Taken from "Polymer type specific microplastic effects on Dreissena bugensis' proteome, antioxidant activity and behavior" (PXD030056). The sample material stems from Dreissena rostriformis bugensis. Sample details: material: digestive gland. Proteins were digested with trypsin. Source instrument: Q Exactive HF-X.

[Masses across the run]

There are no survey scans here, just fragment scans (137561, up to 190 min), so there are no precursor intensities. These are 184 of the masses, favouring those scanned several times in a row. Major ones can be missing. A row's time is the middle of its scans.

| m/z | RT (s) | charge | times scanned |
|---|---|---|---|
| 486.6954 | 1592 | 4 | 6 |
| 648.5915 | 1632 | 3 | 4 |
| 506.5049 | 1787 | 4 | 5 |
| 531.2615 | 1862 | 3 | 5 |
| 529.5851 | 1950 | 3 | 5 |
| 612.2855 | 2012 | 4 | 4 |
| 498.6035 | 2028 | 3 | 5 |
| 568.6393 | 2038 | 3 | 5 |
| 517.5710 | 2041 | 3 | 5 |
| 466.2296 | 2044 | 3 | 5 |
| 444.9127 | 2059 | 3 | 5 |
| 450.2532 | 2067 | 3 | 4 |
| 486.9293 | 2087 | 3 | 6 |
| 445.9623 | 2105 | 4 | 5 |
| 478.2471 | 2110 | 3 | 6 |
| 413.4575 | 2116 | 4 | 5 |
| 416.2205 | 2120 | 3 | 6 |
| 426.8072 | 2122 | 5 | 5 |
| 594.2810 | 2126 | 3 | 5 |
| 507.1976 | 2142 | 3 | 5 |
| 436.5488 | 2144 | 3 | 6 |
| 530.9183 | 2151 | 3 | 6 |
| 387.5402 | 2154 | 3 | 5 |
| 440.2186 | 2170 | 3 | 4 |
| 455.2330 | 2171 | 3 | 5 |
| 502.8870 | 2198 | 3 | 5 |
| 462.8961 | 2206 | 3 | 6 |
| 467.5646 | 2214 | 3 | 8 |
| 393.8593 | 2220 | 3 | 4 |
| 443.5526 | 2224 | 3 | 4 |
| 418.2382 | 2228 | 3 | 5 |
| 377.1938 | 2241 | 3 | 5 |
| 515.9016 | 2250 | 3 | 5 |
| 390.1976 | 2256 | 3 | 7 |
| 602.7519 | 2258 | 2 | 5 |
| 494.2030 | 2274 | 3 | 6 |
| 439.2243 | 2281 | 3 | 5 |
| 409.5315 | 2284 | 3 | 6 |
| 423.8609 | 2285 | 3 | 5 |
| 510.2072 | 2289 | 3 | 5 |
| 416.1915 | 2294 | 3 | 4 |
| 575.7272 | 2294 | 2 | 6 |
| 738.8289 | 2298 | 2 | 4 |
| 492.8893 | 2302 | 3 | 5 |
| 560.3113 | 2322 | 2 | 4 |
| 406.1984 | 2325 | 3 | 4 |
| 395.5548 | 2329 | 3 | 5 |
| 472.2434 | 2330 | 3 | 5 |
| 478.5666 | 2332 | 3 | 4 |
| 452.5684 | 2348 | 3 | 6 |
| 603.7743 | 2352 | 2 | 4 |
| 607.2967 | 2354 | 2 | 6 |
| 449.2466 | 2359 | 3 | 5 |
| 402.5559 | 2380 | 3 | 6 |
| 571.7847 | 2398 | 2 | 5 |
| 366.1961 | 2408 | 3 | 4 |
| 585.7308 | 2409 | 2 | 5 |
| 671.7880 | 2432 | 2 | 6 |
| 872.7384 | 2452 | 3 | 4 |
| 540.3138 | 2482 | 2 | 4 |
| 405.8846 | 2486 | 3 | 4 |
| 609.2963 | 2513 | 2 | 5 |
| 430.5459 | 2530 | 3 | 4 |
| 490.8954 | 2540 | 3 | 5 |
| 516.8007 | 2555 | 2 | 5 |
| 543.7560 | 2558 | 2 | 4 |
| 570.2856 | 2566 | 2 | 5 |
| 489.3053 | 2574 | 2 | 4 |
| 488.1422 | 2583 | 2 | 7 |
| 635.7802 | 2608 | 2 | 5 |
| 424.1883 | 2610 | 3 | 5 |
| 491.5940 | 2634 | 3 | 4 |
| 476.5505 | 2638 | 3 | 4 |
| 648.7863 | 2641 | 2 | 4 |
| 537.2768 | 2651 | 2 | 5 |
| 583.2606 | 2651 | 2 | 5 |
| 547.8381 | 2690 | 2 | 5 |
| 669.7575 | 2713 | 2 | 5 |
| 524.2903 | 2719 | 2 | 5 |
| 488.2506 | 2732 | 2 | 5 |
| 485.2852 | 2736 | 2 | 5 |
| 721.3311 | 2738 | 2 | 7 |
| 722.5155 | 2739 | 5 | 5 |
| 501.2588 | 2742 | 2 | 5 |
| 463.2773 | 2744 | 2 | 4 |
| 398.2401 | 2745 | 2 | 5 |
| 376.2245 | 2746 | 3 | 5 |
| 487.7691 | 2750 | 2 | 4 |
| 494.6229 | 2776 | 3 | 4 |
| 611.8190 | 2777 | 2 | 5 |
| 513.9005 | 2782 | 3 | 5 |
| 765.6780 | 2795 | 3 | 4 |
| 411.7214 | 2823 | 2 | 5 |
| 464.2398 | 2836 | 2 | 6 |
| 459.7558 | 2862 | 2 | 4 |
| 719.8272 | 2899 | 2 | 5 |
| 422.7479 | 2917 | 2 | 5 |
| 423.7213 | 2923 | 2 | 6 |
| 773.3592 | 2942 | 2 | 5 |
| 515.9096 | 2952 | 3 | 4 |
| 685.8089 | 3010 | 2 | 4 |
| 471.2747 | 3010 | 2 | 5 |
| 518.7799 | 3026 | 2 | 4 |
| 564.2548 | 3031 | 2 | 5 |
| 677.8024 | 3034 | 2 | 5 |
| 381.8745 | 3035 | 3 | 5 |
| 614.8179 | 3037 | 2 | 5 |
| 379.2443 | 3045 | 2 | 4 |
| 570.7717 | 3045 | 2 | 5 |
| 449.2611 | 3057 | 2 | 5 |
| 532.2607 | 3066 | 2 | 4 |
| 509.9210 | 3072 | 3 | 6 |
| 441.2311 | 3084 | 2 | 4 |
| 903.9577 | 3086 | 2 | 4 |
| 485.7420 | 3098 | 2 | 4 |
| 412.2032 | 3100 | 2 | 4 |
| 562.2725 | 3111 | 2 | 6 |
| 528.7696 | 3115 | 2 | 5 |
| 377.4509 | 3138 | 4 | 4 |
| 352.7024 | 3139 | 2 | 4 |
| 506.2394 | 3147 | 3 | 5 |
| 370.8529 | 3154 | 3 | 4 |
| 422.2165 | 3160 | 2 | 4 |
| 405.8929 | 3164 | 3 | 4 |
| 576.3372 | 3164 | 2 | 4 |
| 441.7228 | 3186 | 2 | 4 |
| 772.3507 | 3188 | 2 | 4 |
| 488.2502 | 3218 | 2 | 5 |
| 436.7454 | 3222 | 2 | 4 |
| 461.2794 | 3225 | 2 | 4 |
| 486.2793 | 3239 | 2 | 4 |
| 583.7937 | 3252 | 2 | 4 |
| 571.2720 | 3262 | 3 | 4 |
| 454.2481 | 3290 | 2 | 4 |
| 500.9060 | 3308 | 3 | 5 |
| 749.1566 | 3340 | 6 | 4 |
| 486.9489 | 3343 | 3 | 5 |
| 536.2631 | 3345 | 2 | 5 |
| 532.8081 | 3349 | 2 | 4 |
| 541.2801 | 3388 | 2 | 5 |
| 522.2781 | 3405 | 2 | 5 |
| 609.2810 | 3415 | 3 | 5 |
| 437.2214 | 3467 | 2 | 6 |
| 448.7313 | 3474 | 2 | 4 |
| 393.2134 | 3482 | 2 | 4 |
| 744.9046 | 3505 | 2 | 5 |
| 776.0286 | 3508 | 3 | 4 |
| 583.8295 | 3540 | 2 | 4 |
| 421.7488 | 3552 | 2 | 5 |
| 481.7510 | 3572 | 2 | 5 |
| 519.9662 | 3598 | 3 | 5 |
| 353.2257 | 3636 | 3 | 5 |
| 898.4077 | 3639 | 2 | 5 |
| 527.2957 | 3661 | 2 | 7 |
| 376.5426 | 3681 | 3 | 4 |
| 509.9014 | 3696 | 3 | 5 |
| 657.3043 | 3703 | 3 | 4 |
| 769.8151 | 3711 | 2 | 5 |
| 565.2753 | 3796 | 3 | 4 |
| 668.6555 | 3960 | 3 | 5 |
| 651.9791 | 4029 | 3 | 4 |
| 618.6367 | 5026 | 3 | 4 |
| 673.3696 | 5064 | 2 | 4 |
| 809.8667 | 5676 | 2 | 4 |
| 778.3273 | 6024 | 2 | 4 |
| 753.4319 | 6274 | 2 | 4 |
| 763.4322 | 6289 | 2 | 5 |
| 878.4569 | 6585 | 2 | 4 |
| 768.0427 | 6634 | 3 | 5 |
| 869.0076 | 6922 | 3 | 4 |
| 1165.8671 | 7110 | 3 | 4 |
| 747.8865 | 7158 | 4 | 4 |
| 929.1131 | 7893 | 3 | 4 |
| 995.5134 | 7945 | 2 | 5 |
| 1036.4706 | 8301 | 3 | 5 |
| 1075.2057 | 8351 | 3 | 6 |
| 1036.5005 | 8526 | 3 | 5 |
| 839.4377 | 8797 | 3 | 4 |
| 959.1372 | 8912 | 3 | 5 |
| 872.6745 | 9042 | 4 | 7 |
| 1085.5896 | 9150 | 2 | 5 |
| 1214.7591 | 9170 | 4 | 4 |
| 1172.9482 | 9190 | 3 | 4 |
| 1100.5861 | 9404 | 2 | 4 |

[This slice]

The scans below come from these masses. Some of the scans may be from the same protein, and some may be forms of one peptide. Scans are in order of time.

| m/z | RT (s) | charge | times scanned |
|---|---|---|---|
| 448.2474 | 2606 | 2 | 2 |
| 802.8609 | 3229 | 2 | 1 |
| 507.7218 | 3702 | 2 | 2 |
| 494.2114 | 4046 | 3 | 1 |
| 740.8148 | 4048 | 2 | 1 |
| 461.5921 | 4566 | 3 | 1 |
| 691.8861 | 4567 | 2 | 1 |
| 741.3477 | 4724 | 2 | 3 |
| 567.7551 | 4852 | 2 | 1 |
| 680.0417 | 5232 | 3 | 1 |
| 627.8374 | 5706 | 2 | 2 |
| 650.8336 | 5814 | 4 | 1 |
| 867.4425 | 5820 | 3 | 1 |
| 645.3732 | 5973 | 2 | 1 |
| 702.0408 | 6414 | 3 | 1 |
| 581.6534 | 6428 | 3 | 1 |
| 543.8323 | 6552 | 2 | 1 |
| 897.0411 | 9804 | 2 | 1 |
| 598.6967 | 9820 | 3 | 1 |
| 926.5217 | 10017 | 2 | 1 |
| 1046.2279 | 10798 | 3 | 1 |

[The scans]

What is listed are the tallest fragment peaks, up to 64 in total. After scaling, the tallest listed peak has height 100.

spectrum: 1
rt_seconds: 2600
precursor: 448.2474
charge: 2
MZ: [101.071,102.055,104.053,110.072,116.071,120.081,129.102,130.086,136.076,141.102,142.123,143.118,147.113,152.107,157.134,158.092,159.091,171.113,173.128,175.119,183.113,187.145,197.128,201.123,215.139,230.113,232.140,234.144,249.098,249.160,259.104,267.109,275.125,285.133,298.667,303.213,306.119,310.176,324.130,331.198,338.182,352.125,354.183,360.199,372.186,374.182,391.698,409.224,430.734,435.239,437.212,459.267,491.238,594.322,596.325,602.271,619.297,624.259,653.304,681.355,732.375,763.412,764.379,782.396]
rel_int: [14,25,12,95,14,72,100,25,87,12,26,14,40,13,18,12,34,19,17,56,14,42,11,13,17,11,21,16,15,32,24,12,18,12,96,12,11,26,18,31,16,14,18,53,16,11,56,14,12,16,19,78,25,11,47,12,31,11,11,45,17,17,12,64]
Suggested sequence: LTSGNLYK (98%)
Source protein: Uncharacterized protein (DPMN_034444, A0A9D4M7J5, Dreissena polymorpha)
Peak assignments:
129.102: y1-H2O
136.076: imm. Y
782.396: y7
681.355: y6
187.145: a2
147.113: y1
310.176: y2
130.086: y1-NH3
259.104: internal SGN
215.139: b2
372.186: internal SGNL
594.322: y5
197.128: b2-H2O

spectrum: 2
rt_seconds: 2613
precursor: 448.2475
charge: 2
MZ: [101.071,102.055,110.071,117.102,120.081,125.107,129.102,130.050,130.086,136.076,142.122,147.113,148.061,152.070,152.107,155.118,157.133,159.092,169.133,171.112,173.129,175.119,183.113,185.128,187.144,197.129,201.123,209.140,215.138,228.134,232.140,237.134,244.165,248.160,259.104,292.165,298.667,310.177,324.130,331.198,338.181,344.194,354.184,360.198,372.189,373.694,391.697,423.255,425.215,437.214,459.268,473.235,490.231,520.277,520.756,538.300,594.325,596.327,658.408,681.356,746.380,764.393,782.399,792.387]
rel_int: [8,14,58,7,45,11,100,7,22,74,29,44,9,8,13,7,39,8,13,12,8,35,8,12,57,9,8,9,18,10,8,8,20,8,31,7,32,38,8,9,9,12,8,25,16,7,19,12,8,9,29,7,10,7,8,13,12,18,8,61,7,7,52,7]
The same precursor as scan 1 and at about the same time. Shared peaks include that scan's b2, y1, y2, y5, y6 and y7.
Suggested sequence: LTSGNLYK (99%)
Source protein: Uncharacterized protein (DPMN_034444, A0A9D4M7J5, Dreissena polymorpha)
Peak assignments:
129.102: y1-H2O
136.076: imm. Y
681.356: y6
187.144: a2
782.399: y7
147.113: y1
310.177: y2
259.104: internal SGN
130.086: y1-NH3
215.138: b2
372.189: internal SGNL
423.255: y3
594.325: y5
197.129: b2-H2O
520.277: y4-NH3
473.235: b5
764.393: y7-H2O
292.165: y2-H2O

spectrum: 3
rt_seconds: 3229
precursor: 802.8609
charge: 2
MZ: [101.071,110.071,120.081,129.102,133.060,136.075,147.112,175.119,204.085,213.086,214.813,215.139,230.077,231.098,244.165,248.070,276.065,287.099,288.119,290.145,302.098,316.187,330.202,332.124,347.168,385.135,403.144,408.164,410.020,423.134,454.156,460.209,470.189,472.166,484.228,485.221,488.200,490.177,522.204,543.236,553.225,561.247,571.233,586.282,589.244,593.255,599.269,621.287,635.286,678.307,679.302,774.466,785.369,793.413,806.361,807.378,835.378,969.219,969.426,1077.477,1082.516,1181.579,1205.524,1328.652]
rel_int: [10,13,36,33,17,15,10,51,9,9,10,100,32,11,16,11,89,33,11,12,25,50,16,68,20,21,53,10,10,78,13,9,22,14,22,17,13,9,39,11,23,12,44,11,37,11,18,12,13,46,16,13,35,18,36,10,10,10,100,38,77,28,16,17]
Suggested sequence: NDGIQGGQEISTDDR (90%)
Source protein: Uncharacterized protein (DPMN_034444, A0A9D4M7J5, Dreissena polymorpha)
Peak assignments:
175.119: y1
1077.477: y10
287.099: b3
230.077: b2
1205.524: y11
290.145: y2
593.255: y5
835.378: y7
101.071: imm. Q
Another precursor seems to contribute: DC[+57.0215]FVIYQGHHGDR [z=2] - b2 276.065, y3 347.168, b3 423.134, y4 484.228, b4 522.204, y5 621.287, b5 635.286, y6 678.307, y7 806.361, y8 969.426, y9 1082.516, y10 1181.579, y11 1328.652

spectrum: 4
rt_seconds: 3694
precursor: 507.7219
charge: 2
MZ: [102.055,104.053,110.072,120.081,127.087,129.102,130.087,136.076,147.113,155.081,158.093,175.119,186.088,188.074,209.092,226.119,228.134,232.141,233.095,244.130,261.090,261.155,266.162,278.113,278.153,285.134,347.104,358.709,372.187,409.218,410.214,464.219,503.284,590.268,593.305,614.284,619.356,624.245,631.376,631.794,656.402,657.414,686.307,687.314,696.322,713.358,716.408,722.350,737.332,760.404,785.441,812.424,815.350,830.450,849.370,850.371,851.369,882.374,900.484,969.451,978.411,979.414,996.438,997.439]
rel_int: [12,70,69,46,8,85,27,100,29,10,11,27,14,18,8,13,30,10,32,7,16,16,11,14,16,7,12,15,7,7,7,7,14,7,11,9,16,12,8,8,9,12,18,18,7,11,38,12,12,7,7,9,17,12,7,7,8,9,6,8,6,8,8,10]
Suggested sequence: YNLC[+57.0215]ADMK (99%)
Source protein: Sorbitol dehydrogenase (DPMN_113037, A0A9D4KHG1, Dreissena polymorpha)
Peak assignments:
136.076: imm. Y
129.102: y1-H2O
104.053: imm. M
147.113: y1
130.087: y1-NH3
261.090: b2-NH3
278.153: y2
278.113: b2
624.245: y5
347.104: internal C[+57.0215]AD
737.332: y6
851.369: y7
464.219: y4

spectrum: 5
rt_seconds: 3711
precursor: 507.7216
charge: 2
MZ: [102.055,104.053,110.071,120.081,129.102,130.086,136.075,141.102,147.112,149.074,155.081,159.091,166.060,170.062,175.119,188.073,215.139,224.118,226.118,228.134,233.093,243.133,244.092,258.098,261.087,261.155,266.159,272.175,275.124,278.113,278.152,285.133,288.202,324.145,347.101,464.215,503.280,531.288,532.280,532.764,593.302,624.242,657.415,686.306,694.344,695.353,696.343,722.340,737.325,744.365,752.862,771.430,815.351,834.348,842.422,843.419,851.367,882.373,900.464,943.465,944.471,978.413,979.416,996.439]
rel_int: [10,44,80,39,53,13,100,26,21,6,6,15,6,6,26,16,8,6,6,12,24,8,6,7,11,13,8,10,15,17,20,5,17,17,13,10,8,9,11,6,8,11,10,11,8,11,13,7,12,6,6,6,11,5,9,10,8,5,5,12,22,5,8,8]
The same precursor as scan 4 and at about the same time. Shared peaks include that scan's b2, y1, y2, y4, y5, y6 and y7.
Suggested sequence: YNLC[+57.0215]ADMK (99%)
Source protein: Sorbitol dehydrogenase (DPMN_113037, A0A9D4KHG1, Dreissena polymorpha)
Peak assignments:
136.075: imm. Y
129.102: y1-H2O
104.053: imm. M
147.112: y1
278.152: y2
278.113: b2
130.086: y1-NH3
347.101: internal C[+57.0215]AD
737.325: y6
624.242: y5
261.087: b2-NH3
464.215: y4
851.367: y7
834.348: y7-NH3

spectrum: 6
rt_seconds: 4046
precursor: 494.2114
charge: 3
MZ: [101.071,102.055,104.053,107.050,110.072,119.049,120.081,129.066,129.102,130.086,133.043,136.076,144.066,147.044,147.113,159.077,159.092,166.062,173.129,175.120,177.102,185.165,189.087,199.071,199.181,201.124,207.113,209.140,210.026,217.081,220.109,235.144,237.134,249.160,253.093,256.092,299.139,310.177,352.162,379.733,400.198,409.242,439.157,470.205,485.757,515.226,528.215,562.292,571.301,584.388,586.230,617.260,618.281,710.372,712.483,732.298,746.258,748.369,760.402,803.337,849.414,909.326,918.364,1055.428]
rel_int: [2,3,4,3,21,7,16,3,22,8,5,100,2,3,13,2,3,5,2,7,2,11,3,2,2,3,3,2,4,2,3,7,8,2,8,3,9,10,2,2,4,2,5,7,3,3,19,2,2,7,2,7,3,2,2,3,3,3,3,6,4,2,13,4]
Suggested sequence: YYVHDADFC[+57.0215]YK (99%)
Source protein: Sorbitol dehydrogenase (DPMN_113037, A0A9D4KHG1, Dreissena polymorpha)
Peak assignments:
136.076: imm. Y
129.102: y1-H2O
110.072: imm. H
528.215: y8^2+
120.081: imm. F
147.113: y1
918.364: y7
310.177: y2
299.139: a2
253.093: internal HD
130.086: y1-NH3
237.134: internal VH
470.205: y3
803.337: y6
439.157: internal HDAD
133.043: imm. C(cam)
1055.428: y8
400.198: internal YVH
732.298: y5
515.226: internal YVHD
586.230: b9^2+
209.140: internal VH-CO
352.162: internal VHD

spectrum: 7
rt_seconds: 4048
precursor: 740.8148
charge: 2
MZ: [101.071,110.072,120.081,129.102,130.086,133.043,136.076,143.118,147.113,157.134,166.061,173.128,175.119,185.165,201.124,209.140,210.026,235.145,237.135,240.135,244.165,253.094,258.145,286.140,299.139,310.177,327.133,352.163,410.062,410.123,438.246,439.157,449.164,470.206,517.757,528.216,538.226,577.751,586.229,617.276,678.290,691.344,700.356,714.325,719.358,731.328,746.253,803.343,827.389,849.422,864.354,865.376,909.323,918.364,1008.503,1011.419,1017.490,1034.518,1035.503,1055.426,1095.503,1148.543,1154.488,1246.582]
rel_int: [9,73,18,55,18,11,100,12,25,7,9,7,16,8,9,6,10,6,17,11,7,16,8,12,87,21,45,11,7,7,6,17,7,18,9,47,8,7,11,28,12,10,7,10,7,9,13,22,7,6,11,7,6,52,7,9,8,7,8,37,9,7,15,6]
The same neutral mass as scan 6, at another charge and at about the same time. Shared peaks include that scan's b9^2+, y1, y2, y3, y6, y7, y8 and y8^2+.
Suggested sequence: YYVHDADFC[+57.0215]YK (99%)
Source protein: Sorbitol dehydrogenase (DPMN_113037, A0A9D4KHG1, Dreissena polymorpha)
Peak assignments:
136.076: imm. Y
299.139: a2
110.072: imm. H
129.102: y1-H2O
918.364: y7
528.216: y8^2+
327.133: b2
1055.426: y8
617.276: y4
147.113: y1
803.343: y6
310.177: y2
130.086: y1-NH3
120.081: imm. F
470.206: y3
439.157: internal HDAD
237.135: internal VH
253.094: internal HD
1154.488: y9
678.290: b5
586.229: b9^2+
133.043: imm. C(cam)
352.163: internal VHD
864.354: b7
1011.419: b8
577.751: y9^2+
449.164: internal DADF
209.140: internal VH-CO

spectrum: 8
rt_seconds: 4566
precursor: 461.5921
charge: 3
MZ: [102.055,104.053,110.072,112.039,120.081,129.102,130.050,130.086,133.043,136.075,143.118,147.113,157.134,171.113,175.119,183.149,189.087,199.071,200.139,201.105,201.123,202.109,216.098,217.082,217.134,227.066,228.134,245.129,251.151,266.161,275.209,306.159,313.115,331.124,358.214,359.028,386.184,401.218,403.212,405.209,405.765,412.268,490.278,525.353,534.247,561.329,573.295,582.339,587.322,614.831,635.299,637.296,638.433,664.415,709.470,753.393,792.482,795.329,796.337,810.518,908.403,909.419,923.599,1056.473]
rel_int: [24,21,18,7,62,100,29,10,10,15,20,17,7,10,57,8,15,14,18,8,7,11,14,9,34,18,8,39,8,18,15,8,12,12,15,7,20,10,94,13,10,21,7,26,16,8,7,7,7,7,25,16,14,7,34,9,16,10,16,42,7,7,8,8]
Suggested sequence: [+42.0106]-SDTNLTAILHKK (99%)
Source protein: Sorbitol dehydrogenase (DPMN_113037, A0A9D4KHG1, Dreissena polymorpha)
Peak assignments:
129.102: y1-H2O
810.518: y7
709.470: y6
130.050: b1
525.353: y4
102.055: a1
412.268: y3
227.066: b2-H2O
110.072: imm. H
147.113: y1
275.209: y2
638.433: y5
313.115: internal DTN-H2O
331.124: internal DTN
405.765: y7^2+
130.086: y1-NH3
217.082: a2
561.329: y10-NH3^2+
923.599: y8

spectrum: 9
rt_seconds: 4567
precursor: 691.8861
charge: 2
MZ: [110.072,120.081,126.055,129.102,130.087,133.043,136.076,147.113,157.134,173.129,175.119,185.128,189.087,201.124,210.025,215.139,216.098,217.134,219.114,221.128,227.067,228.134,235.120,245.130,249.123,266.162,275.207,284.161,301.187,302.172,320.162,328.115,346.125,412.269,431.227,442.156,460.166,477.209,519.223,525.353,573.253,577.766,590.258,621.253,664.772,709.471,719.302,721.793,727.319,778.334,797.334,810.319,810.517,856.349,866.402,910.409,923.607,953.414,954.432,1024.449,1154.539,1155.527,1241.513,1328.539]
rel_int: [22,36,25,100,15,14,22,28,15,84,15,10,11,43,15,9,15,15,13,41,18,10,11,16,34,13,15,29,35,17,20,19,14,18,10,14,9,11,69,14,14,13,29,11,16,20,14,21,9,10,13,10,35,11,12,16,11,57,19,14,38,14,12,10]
Same neutral mass as scan 8, in a different charge state and at about the same time. Shared peaks include scan 8's y1, y2, y3, y4, y6, y7 and y8.
Suggested sequence: [+42.0106]-SDTNLTAILHKK (99%)
Source protein: Sorbitol dehydrogenase (DPMN_113037, A0A9D4KHG1, Dreissena polymorpha)
Peak assignments:
129.102: y1-H2O
810.517: y7
147.113: y1
110.072: imm. H
709.471: y6
328.115: b3-H2O
412.269: y3
227.067: b2-H2O
130.087: y1-NH3
275.207: y2
346.125: b3
573.253: b5
442.156: b4-H2O
525.353: y4
923.607: y8
460.166: b4
727.319: b7-H2O
Another precursor seems to contribute: SLTFALNSGC[+57.0215]APHEAPC[+57.0215]DK [z=3] - b2 201.124, b3 302.172, y4 519.223, y5 590.258, y6 719.302, y8 953.414, y9 1024.449, y11 1241.513, y12 1328.539

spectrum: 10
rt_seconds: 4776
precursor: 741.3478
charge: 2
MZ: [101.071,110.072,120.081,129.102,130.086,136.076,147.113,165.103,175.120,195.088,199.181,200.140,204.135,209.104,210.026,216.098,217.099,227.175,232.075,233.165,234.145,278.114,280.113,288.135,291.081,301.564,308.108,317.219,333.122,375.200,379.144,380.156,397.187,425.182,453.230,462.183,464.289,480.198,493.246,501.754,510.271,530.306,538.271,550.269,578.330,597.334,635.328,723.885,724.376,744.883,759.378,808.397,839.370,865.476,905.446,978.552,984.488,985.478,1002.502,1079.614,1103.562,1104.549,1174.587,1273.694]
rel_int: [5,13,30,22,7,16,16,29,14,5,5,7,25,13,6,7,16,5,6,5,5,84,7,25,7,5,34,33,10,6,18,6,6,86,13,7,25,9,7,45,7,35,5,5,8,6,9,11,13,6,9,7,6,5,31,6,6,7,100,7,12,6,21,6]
Suggested sequence: FC[+57.0215]ATPPYDGNLAR (99%)
Source protein: Sorbitol dehydrogenase (DPMN_113037, A0A9D4KHG1, Dreissena polymorpha)
Peak assignments:
1002.502: y9
501.754: y9^2+
530.306: y5
308.108: b2
905.446: y8
120.081: imm. F
1174.587: y11
379.144: b3
136.076: imm. Y
175.120: y1
453.230: y8^2+
333.122: internal C[+57.0215]AT
280.113: a2
493.246: y9-NH3^2+
985.478: y9-NH3
808.397: y7
462.183: b4-H2O
232.075: internal C[+57.0215]A
984.488: y9-H2O

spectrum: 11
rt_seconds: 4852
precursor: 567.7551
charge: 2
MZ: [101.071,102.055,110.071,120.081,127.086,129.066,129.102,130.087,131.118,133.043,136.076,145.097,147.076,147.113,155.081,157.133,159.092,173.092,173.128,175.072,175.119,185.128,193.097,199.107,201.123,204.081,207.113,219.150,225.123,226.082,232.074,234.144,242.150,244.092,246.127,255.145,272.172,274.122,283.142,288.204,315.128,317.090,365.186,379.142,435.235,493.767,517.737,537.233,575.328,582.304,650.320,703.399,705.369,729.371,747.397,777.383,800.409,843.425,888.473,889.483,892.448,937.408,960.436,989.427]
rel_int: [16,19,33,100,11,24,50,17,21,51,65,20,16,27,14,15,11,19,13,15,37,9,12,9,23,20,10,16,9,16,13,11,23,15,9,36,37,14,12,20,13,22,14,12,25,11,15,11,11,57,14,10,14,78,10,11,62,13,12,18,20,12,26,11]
Suggested sequence: SSC[+57.0215]AFFYPR (99%)
Source protein: Uncharacterized protein (DPMN_034444, A0A9D4M7J5, Dreissena polymorpha)
Peak assignments:
120.081: imm. F
729.371: y5
136.076: imm. Y
800.409: y6
582.304: y4
133.043: imm. C(cam)
175.119: y1
272.172: y2
255.145: y2-NH3
960.436: y7
435.235: y3
317.090: b3-H2O
204.081: internal C[+57.0215]A-CO
147.076: a2
175.072: b2
365.186: y5^2+
232.074: internal C[+57.0215]A
283.142: y4-NH3^2+
379.142: internal C[+57.0215]AF

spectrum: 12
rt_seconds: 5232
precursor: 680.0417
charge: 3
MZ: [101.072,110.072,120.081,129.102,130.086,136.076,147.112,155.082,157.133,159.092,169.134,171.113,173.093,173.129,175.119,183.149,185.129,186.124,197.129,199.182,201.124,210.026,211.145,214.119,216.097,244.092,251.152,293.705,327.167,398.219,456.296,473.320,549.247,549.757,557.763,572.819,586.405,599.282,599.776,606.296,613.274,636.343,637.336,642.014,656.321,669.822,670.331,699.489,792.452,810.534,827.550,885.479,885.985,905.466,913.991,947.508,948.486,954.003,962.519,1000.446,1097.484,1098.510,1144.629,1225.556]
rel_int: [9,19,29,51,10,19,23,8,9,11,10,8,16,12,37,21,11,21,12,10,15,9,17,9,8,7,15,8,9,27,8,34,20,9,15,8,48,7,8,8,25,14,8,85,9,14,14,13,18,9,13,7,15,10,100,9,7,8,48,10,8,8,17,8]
Suggested sequence: LPGGELRQDEDQILGLKR isolated at M+1 (99%)
Source protein: Cleavage and polyadenylation specificity factor subunit 5 (DPMN_177717, A0A9D4EAQ7, Dreissena polymorpha)
Peak assignments:
913.991: y16^2+
642.014: y17^3+
586.405: y5
962.519: y17^2+
175.119: y1
473.320: y4
183.149: a2
792.452: y13^2+
211.145: b2
885.985: y15^2+ isotope
669.822: b12^2+
827.550: y7
699.489: y6
101.072: imm. Q
954.003: y17-NH3^2+
456.296: y4-NH3
293.705: y5^2+
885.479: y15^2+
948.486: b9-H2O
244.092: internal GGE

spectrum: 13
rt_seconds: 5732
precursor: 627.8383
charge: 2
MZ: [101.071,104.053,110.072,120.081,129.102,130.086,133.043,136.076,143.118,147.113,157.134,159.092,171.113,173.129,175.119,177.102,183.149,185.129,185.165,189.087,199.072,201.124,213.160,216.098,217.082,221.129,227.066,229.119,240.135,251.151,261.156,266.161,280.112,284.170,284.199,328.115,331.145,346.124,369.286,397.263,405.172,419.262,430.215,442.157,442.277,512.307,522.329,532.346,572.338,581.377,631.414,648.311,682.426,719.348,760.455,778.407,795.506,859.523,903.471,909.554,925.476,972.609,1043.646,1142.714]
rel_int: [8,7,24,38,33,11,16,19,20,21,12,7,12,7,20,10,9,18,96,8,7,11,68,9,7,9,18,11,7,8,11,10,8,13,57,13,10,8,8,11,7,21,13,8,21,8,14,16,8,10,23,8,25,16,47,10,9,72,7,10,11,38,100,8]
Compared with scan 8, the neutral mass is about 128.09 Da lighter. Shared peaks include that scan's y1. Moved by the same mass: scan 8's y3 to 284.170 (y2 here), y6 to 581.377 (y5 here), y7 to 682.426 (y6 here), y8 to 795.506 (y7 here).
Suggested sequence: [+42.0106]-SDTNLTAILHK (99%)
Source protein: Sorbitol dehydrogenase (DPMN_113037, A0A9D4KHG1, Dreissena polymorpha)
Peak assignments:
129.102: y1-H2O
682.426: y6
110.072: imm. H
147.113: y1
227.066: b2-H2O
284.170: y2
328.115: b3-H2O
130.086: y1-NH3
581.377: y5
909.554: y8
266.161: y2-H2O
795.506: y7
442.157: b4-H2O
346.124: b3
217.082: a2

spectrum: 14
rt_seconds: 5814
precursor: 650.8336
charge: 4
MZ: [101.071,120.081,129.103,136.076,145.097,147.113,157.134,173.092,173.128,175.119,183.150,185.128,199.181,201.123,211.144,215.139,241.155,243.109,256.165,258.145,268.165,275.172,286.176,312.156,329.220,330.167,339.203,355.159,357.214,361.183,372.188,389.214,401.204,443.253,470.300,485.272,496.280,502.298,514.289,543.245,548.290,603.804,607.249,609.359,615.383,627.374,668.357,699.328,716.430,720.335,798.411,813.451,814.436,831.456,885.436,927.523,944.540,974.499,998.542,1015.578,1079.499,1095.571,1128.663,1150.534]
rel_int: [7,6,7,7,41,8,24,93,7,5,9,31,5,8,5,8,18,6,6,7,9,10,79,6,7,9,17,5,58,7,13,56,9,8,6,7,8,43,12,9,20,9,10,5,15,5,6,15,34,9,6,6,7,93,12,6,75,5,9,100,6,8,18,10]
Suggested sequence: no peptide assigned

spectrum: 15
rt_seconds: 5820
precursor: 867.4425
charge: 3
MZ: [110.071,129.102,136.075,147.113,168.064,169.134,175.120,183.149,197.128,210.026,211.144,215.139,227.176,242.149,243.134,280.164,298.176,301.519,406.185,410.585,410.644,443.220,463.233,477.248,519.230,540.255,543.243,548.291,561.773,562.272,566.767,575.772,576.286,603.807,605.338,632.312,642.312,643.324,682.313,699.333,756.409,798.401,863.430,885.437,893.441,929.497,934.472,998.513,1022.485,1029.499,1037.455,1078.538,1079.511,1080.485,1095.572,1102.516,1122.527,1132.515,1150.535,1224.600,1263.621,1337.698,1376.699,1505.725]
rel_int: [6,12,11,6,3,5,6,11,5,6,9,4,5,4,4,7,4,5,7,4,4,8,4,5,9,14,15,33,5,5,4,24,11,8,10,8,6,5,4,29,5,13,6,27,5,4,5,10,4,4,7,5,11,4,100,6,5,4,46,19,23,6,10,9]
Suggested sequence: none found

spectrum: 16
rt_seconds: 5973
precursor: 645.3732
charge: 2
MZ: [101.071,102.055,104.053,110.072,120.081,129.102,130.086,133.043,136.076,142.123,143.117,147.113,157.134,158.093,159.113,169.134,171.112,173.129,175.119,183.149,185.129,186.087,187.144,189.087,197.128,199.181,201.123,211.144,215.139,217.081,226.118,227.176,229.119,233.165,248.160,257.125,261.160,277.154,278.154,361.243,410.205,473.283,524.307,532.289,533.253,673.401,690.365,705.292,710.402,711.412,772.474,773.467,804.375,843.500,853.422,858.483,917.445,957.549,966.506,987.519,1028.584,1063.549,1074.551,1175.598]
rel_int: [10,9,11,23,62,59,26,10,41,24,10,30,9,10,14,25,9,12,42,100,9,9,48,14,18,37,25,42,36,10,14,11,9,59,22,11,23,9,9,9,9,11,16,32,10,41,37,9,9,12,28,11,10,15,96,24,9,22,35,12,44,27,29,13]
Suggested sequence: LLPLYGNC[+57.0215]VIK (70%); or FIANAVSLAINR isolated at M+1 (15%); or something else (15%)
Source protein: Uncharacterized protein (DPMN_034444, A0A9D4M7J5, Dreissena polymorpha), if the peptide is right
Peak assignments, taking the likeliest candidate:
853.422: y7
129.102: y1-H2O
136.076: imm. Y
690.365: y6
199.181: a2
966.506: y8
532.289: y9^2+
147.113: y1
1063.549: y9
130.086: y1-NH3
227.176: b2
133.043: imm. C(cam)

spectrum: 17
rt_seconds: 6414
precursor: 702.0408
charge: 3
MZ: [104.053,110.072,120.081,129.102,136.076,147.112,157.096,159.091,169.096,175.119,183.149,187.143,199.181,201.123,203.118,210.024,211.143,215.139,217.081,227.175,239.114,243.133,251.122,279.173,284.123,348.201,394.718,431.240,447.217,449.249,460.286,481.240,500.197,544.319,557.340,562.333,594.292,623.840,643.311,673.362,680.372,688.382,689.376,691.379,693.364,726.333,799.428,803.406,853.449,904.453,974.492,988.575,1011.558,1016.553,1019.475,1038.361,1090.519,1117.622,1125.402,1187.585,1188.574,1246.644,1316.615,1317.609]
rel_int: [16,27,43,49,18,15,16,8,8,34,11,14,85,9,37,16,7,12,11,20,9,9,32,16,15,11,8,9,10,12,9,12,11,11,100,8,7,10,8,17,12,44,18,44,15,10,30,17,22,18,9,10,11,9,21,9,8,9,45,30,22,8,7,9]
Suggested sequence: LIPLHTLEPT[+27.9949]GTDMPTALR (85%); or something else (15%)
Source protein: Uncharacterized protein (DPMN_034444, A0A9D4M7J5, Dreissena polymorpha)
Peak assignments:
557.340: y5
199.181: a2
688.382: y6
691.379: internal PLHTLE
175.119: y1
1187.585: y11
110.072: imm. H
227.175: b2
904.453: y8
803.406: y7
279.173: y5^2+
104.053: imm. M
284.123: internal PT[+27.9949]G
481.240: y9^2+
449.249: internal PLHT
500.197: internal PT[+27.9949]GTD
348.201: internal PLH
1317.609: y12 isotope
460.286: y4
1090.519: y10
562.333: internal PLHTL
1316.615: y12
594.292: y11^2+

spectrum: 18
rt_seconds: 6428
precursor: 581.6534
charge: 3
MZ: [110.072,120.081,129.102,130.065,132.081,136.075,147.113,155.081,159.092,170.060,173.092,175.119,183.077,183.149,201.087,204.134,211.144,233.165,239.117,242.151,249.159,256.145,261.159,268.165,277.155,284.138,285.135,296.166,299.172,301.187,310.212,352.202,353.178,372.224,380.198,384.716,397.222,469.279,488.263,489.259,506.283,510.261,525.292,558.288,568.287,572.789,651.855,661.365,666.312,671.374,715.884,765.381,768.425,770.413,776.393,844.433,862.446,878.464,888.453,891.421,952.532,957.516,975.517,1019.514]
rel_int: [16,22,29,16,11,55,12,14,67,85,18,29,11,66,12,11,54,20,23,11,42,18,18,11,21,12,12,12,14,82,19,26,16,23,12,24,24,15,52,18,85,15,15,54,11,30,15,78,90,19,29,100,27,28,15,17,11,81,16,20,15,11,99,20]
Suggested sequence: LYIFHTSLPIGEAPGK (99%)
Source protein: Uncharacterized protein (DPMN_034444, A0A9D4M7J5, Dreissena polymorpha)
Peak assignments:
301.187: y3
136.075: imm. Y
558.288: y6
249.159: a2
129.102: y1-H2O
770.413: b14^2+
768.425: y8
384.716: y8^2+
372.224: y4
120.081: imm. F
277.155: b2
671.374: y7
844.433: b7-H2O
110.072: imm. H
147.113: y1
268.165: internal PIG
862.446: b7
204.134: y2
957.516: b8-H2O

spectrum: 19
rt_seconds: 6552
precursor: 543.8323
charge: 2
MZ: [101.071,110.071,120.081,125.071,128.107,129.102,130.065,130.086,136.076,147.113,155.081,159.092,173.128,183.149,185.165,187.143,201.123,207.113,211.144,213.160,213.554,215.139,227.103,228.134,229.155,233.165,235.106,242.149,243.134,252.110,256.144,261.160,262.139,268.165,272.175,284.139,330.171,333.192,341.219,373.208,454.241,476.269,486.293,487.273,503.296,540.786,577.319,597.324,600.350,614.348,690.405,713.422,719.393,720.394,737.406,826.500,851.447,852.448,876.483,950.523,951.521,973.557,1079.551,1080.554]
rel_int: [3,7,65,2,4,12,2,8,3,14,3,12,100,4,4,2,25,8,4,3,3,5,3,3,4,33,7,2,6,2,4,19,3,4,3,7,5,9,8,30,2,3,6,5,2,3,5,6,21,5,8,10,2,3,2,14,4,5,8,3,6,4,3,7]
Suggested sequence: LFLVQLPEK (99%)
Source protein: Cleavage and polyadenylation specificity factor subunit 5 (DPMN_177717, A0A9D4EAQ7, Dreissena polymorpha)
Peak assignments:
120.081: imm. F
233.165: a2
373.208: y3
261.160: b2
826.500: y7
147.113: y1
129.102: y1-H2O
713.422: y6
341.219: internal LVQ
130.086: y1-NH3
597.324: y5-NH3
486.293: y4
614.348: y5
973.557: y8
101.071: imm. Q

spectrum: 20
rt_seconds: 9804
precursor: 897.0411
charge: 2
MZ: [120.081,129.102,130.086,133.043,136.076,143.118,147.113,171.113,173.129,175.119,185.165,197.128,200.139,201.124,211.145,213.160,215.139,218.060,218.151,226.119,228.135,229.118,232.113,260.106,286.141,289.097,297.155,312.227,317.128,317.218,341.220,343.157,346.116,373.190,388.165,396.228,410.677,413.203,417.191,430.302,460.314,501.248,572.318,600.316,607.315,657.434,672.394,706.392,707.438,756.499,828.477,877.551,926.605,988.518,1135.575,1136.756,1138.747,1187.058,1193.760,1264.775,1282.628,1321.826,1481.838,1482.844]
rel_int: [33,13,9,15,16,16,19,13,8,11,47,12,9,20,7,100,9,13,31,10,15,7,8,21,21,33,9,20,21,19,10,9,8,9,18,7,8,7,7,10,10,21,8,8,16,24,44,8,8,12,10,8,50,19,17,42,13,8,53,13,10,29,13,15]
Suggested sequence: VLVC[+57.0215]GAGPIGLVNLLVAK (99%)
Source protein: Sorbitol dehydrogenase (DPMN_113037, A0A9D4KHG1, Dreissena polymorpha)
Peak assignments:
213.160: b2
1193.760: y12
926.605: y9
185.165: a2
1136.756: y11
289.097: internal C[+57.0215]GA
218.151: y2
1321.826: y14
657.434: y6
317.128: internal VC[+57.0215]G
260.106: internal VC[+57.0215]
312.227: b3
201.124: y2-NH3
147.113: y1
317.218: y3
388.165: internal VC[+57.0215]GA
143.118: internal IG-CO
1482.844: y15 isotope
228.135: internal NL
133.043: imm. C(cam)
218.060: internal C[+57.0215]G
1481.838: y15
171.113: internal IG
129.102: y1-H2O
756.499: y7
226.119: internal AGP
430.302: y4
341.220: internal NLL
200.139: y2-H2O
373.190: internal LVC[+57.0215]
130.086: y1-NH3
346.116: internal C[+57.0215]GAG
600.316: b6
572.318: a6
232.113: internal VC[+57.0215]-CO
211.145: internal PI

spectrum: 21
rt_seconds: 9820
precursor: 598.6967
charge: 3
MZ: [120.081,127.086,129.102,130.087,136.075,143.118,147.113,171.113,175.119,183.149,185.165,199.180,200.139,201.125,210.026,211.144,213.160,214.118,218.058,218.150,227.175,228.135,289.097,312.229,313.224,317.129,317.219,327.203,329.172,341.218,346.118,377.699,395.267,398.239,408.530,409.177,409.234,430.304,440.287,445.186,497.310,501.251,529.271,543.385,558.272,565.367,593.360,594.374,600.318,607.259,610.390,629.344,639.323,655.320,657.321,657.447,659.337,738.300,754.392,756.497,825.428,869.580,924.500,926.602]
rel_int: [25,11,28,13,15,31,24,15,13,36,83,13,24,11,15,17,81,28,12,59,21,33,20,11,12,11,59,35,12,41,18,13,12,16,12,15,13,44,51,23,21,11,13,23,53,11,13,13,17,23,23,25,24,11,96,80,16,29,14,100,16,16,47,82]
Suggested sequence: VLVC[+57.0215]GAGPIGLVNLLVAK isolated at M+1 (99%)
Source protein: Sorbitol dehydrogenase (DPMN_113037, A0A9D4KHG1, Dreissena polymorpha)
Peak assignments:
756.497: y7
185.165: a2
926.602: y9
213.160: b2
317.219: y3
218.150: y2
440.287: internal LVNL
924.500: b10
430.304: y4
341.218: internal NLL
327.203: internal LVN
129.102: y1-H2O
639.323: b7-H2O
200.139: y2-H2O
147.113: y1
543.385: y5
289.097: internal C[+57.0215]GA
346.118: internal C[+57.0215]GAG
600.318: b6
869.580: y8
754.392: b8
130.087: y1-NH3
312.229: b3
317.129: internal VC[+57.0215]G
201.125: y2-NH3

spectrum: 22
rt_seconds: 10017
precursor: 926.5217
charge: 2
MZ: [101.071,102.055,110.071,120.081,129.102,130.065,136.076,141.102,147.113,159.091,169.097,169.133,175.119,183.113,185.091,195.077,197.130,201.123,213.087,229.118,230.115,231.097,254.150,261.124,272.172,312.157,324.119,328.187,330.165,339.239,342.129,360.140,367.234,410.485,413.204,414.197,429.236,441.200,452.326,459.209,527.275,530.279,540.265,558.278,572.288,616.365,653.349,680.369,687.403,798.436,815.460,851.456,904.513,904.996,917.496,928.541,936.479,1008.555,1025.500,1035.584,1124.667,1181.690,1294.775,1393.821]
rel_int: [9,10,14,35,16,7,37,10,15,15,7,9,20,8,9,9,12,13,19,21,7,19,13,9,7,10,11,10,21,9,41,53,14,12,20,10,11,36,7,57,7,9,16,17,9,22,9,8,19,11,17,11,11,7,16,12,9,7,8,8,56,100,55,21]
Suggested sequence: ETEVVLGPVIQAGLDALK (99%)
Source protein: Uncharacterized protein (DPMN_034444, A0A9D4M7J5, Dreissena polymorpha)
Peak assignments:
1181.690: y12
459.209: b4
1124.667: y11
1294.775: y13
360.140: b3
342.129: b3-H2O
441.200: b4-H2O
616.365: y6
330.165: internal TEV
229.118: internal EV
231.097: b2
687.403: y7
213.087: b2-H2O
558.278: b5
815.460: y8
540.265: b5-H2O
129.102: y1-H2O
147.113: y1
367.234: internal VLGP
201.123: internal EV-CO
254.150: internal GPV
928.541: y9
197.130: internal PV
798.436: y8-NH3
429.236: y4-NH3
312.157: internal TEV-H2O
328.187: internal EVV
102.055: a1
653.349: b6-H2O
101.071: imm. Q
530.279: a5
169.133: internal PV-CO

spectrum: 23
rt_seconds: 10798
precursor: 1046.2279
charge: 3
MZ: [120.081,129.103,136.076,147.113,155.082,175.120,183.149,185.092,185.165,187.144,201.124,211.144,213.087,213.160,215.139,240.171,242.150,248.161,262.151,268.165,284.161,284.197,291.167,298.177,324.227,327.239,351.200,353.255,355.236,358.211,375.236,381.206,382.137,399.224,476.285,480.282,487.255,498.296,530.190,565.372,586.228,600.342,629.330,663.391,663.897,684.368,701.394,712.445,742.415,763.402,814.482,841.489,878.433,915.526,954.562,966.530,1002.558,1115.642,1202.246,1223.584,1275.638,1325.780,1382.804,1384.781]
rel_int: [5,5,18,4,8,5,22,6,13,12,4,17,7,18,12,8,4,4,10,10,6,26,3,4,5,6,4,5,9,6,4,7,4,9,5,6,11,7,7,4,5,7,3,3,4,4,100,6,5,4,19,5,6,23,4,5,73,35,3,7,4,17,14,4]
Suggested sequence: LVAAPLFELYDNSTGYGPIISTLPQTLSR (99%)
Source protein: Cleavage and polyadenylation specificity factor subunit 5 (DPMN_177717, A0A9D4EAQ7, Dreissena polymorpha)
Peak assignments:
701.394: y6
1002.558: y9
1115.642: y10
284.197: b3
915.526: y8
183.149: internal PL-CO
814.482: y7
136.076: imm. Y
213.160: b2
1325.780: y12
211.144: internal PL
1382.804: y13
185.165: a2
215.139: internal TL
187.144: internal TL-CO
487.255: internal PLFE
268.165: internal GPI
262.151: y2
355.236: b4
399.224: internal STLP
155.082: internal GP
600.342: internal PLFEL
327.239: a4
358.211: y3-NH3
712.445: b7
175.120: y1
324.227: internal PII
476.285: y4
841.489: b8
120.081: imm. F
684.368: y6-NH3
763.402: internal PLFELY
351.200: y6^2+
663.897: y12^2+ isotope
954.562: b9
242.150: internal VAA
201.124: internal IS
565.372: b6
375.236: y3
663.391: y12^2+

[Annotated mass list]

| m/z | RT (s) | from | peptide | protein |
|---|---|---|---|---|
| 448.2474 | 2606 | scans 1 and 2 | LTSGNLYK | Uncharacterized protein (A0A9D4M7J5) |
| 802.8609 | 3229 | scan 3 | NDGIQGGQEISTDDR | Uncharacterized protein (A0A9D4M7J5) |
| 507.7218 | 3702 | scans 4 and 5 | YNLC[+57.0215]ADMK | Sorbitol dehydrogenase (A0A9D4KHG1) |
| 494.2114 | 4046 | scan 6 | YYVHDADFC[+57.0215]YK | Sorbitol dehydrogenase (A0A9D4KHG1) |
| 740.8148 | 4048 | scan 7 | YYVHDADFC[+57.0215]YK | Sorbitol dehydrogenase (A0A9D4KHG1) |
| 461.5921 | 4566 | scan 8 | [+42.0106]-SDTNLTAILHKK | Sorbitol dehydrogenase (A0A9D4KHG1) |
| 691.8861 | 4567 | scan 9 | [+42.0106]-SDTNLTAILHKK | Sorbitol dehydrogenase (A0A9D4KHG1) |
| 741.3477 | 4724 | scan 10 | FC[+57.0215]ATPPYDGNLAR | Sorbitol dehydrogenase (A0A9D4KHG1) |
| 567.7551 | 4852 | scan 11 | SSC[+57.0215]AFFYPR | Uncharacterized protein (A0A9D4M7J5) |
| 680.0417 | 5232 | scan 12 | LPGGELRQDEDQILGLKR isolated at M+1 | Cleavage and polyadenylation specificity factor subunit 5 (A0A9D4EAQ7) |
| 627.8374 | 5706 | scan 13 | [+42.0106]-SDTNLTAILHK | Sorbitol dehydrogenase (A0A9D4KHG1) |
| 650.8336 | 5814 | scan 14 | unknown | - |
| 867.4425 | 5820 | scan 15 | unknown | - |
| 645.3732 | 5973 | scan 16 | LLPLYGNC[+57.0215]VIK (uncertain) | Uncharacterized protein (A0A9D4M7J5), if the peptide is right |
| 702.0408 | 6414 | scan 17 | LIPLHTLEPT[+27.9949]GTDMPTALR | Uncharacterized protein (A0A9D4M7J5) |
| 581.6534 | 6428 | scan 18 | LYIFHTSLPIGEAPGK | Uncharacterized protein (A0A9D4M7J5) |
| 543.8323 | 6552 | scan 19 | LFLVQLPEK | Cleavage and polyadenylation specificity factor subunit 5 (A0A9D4EAQ7) |
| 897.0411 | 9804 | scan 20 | VLVC[+57.0215]GAGPIGLVNLLVAK | Sorbitol dehydrogenase (A0A9D4KHG1) |
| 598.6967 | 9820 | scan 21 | VLVC[+57.0215]GAGPIGLVNLLVAK isolated at M+1 | Sorbitol dehydrogenase (A0A9D4KHG1) |
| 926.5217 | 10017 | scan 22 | ETEVVLGPVIQAGLDALK | Uncharacterized protein (A0A9D4M7J5) |
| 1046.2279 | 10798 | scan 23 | LVAAPLFELYDNSTGYGPIISTLPQTLSR | Cleavage and polyadenylation specificity factor subunit 5 (A0A9D4EAQ7) |

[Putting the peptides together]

- Scans 1, 2, 3, 11, 17, 18 and 22: 6 peptides of Uncharacterized protein (DPMN_034444, A0A9D4M7J5, Dreissena polymorpha). These scans cover residues 78-95, 103-118, 179-186, 378-392 and 406-433 of its 558 residues. Scan 16 may belong here too.
- Scans 4, 5, 6, 7, 8, 9, 10, 13, 20 and 21: 6 peptides of Sorbitol dehydrogenase (DPMN_113037, A0A9D4KHG1, Dreissena polymorpha). These scans cover residues 2-13, 107-138 and 172-189 of its 348 residues.
- Scans 12, 19 and 23: 3 peptides of Cleavage and polyadenylation specificity factor subunit 5 (DPMN_177717, A0A9D4EAQ7, Dreissena polymorpha). These scans cover residues 105-122, 173-181 and 192-220 of its 226 residues.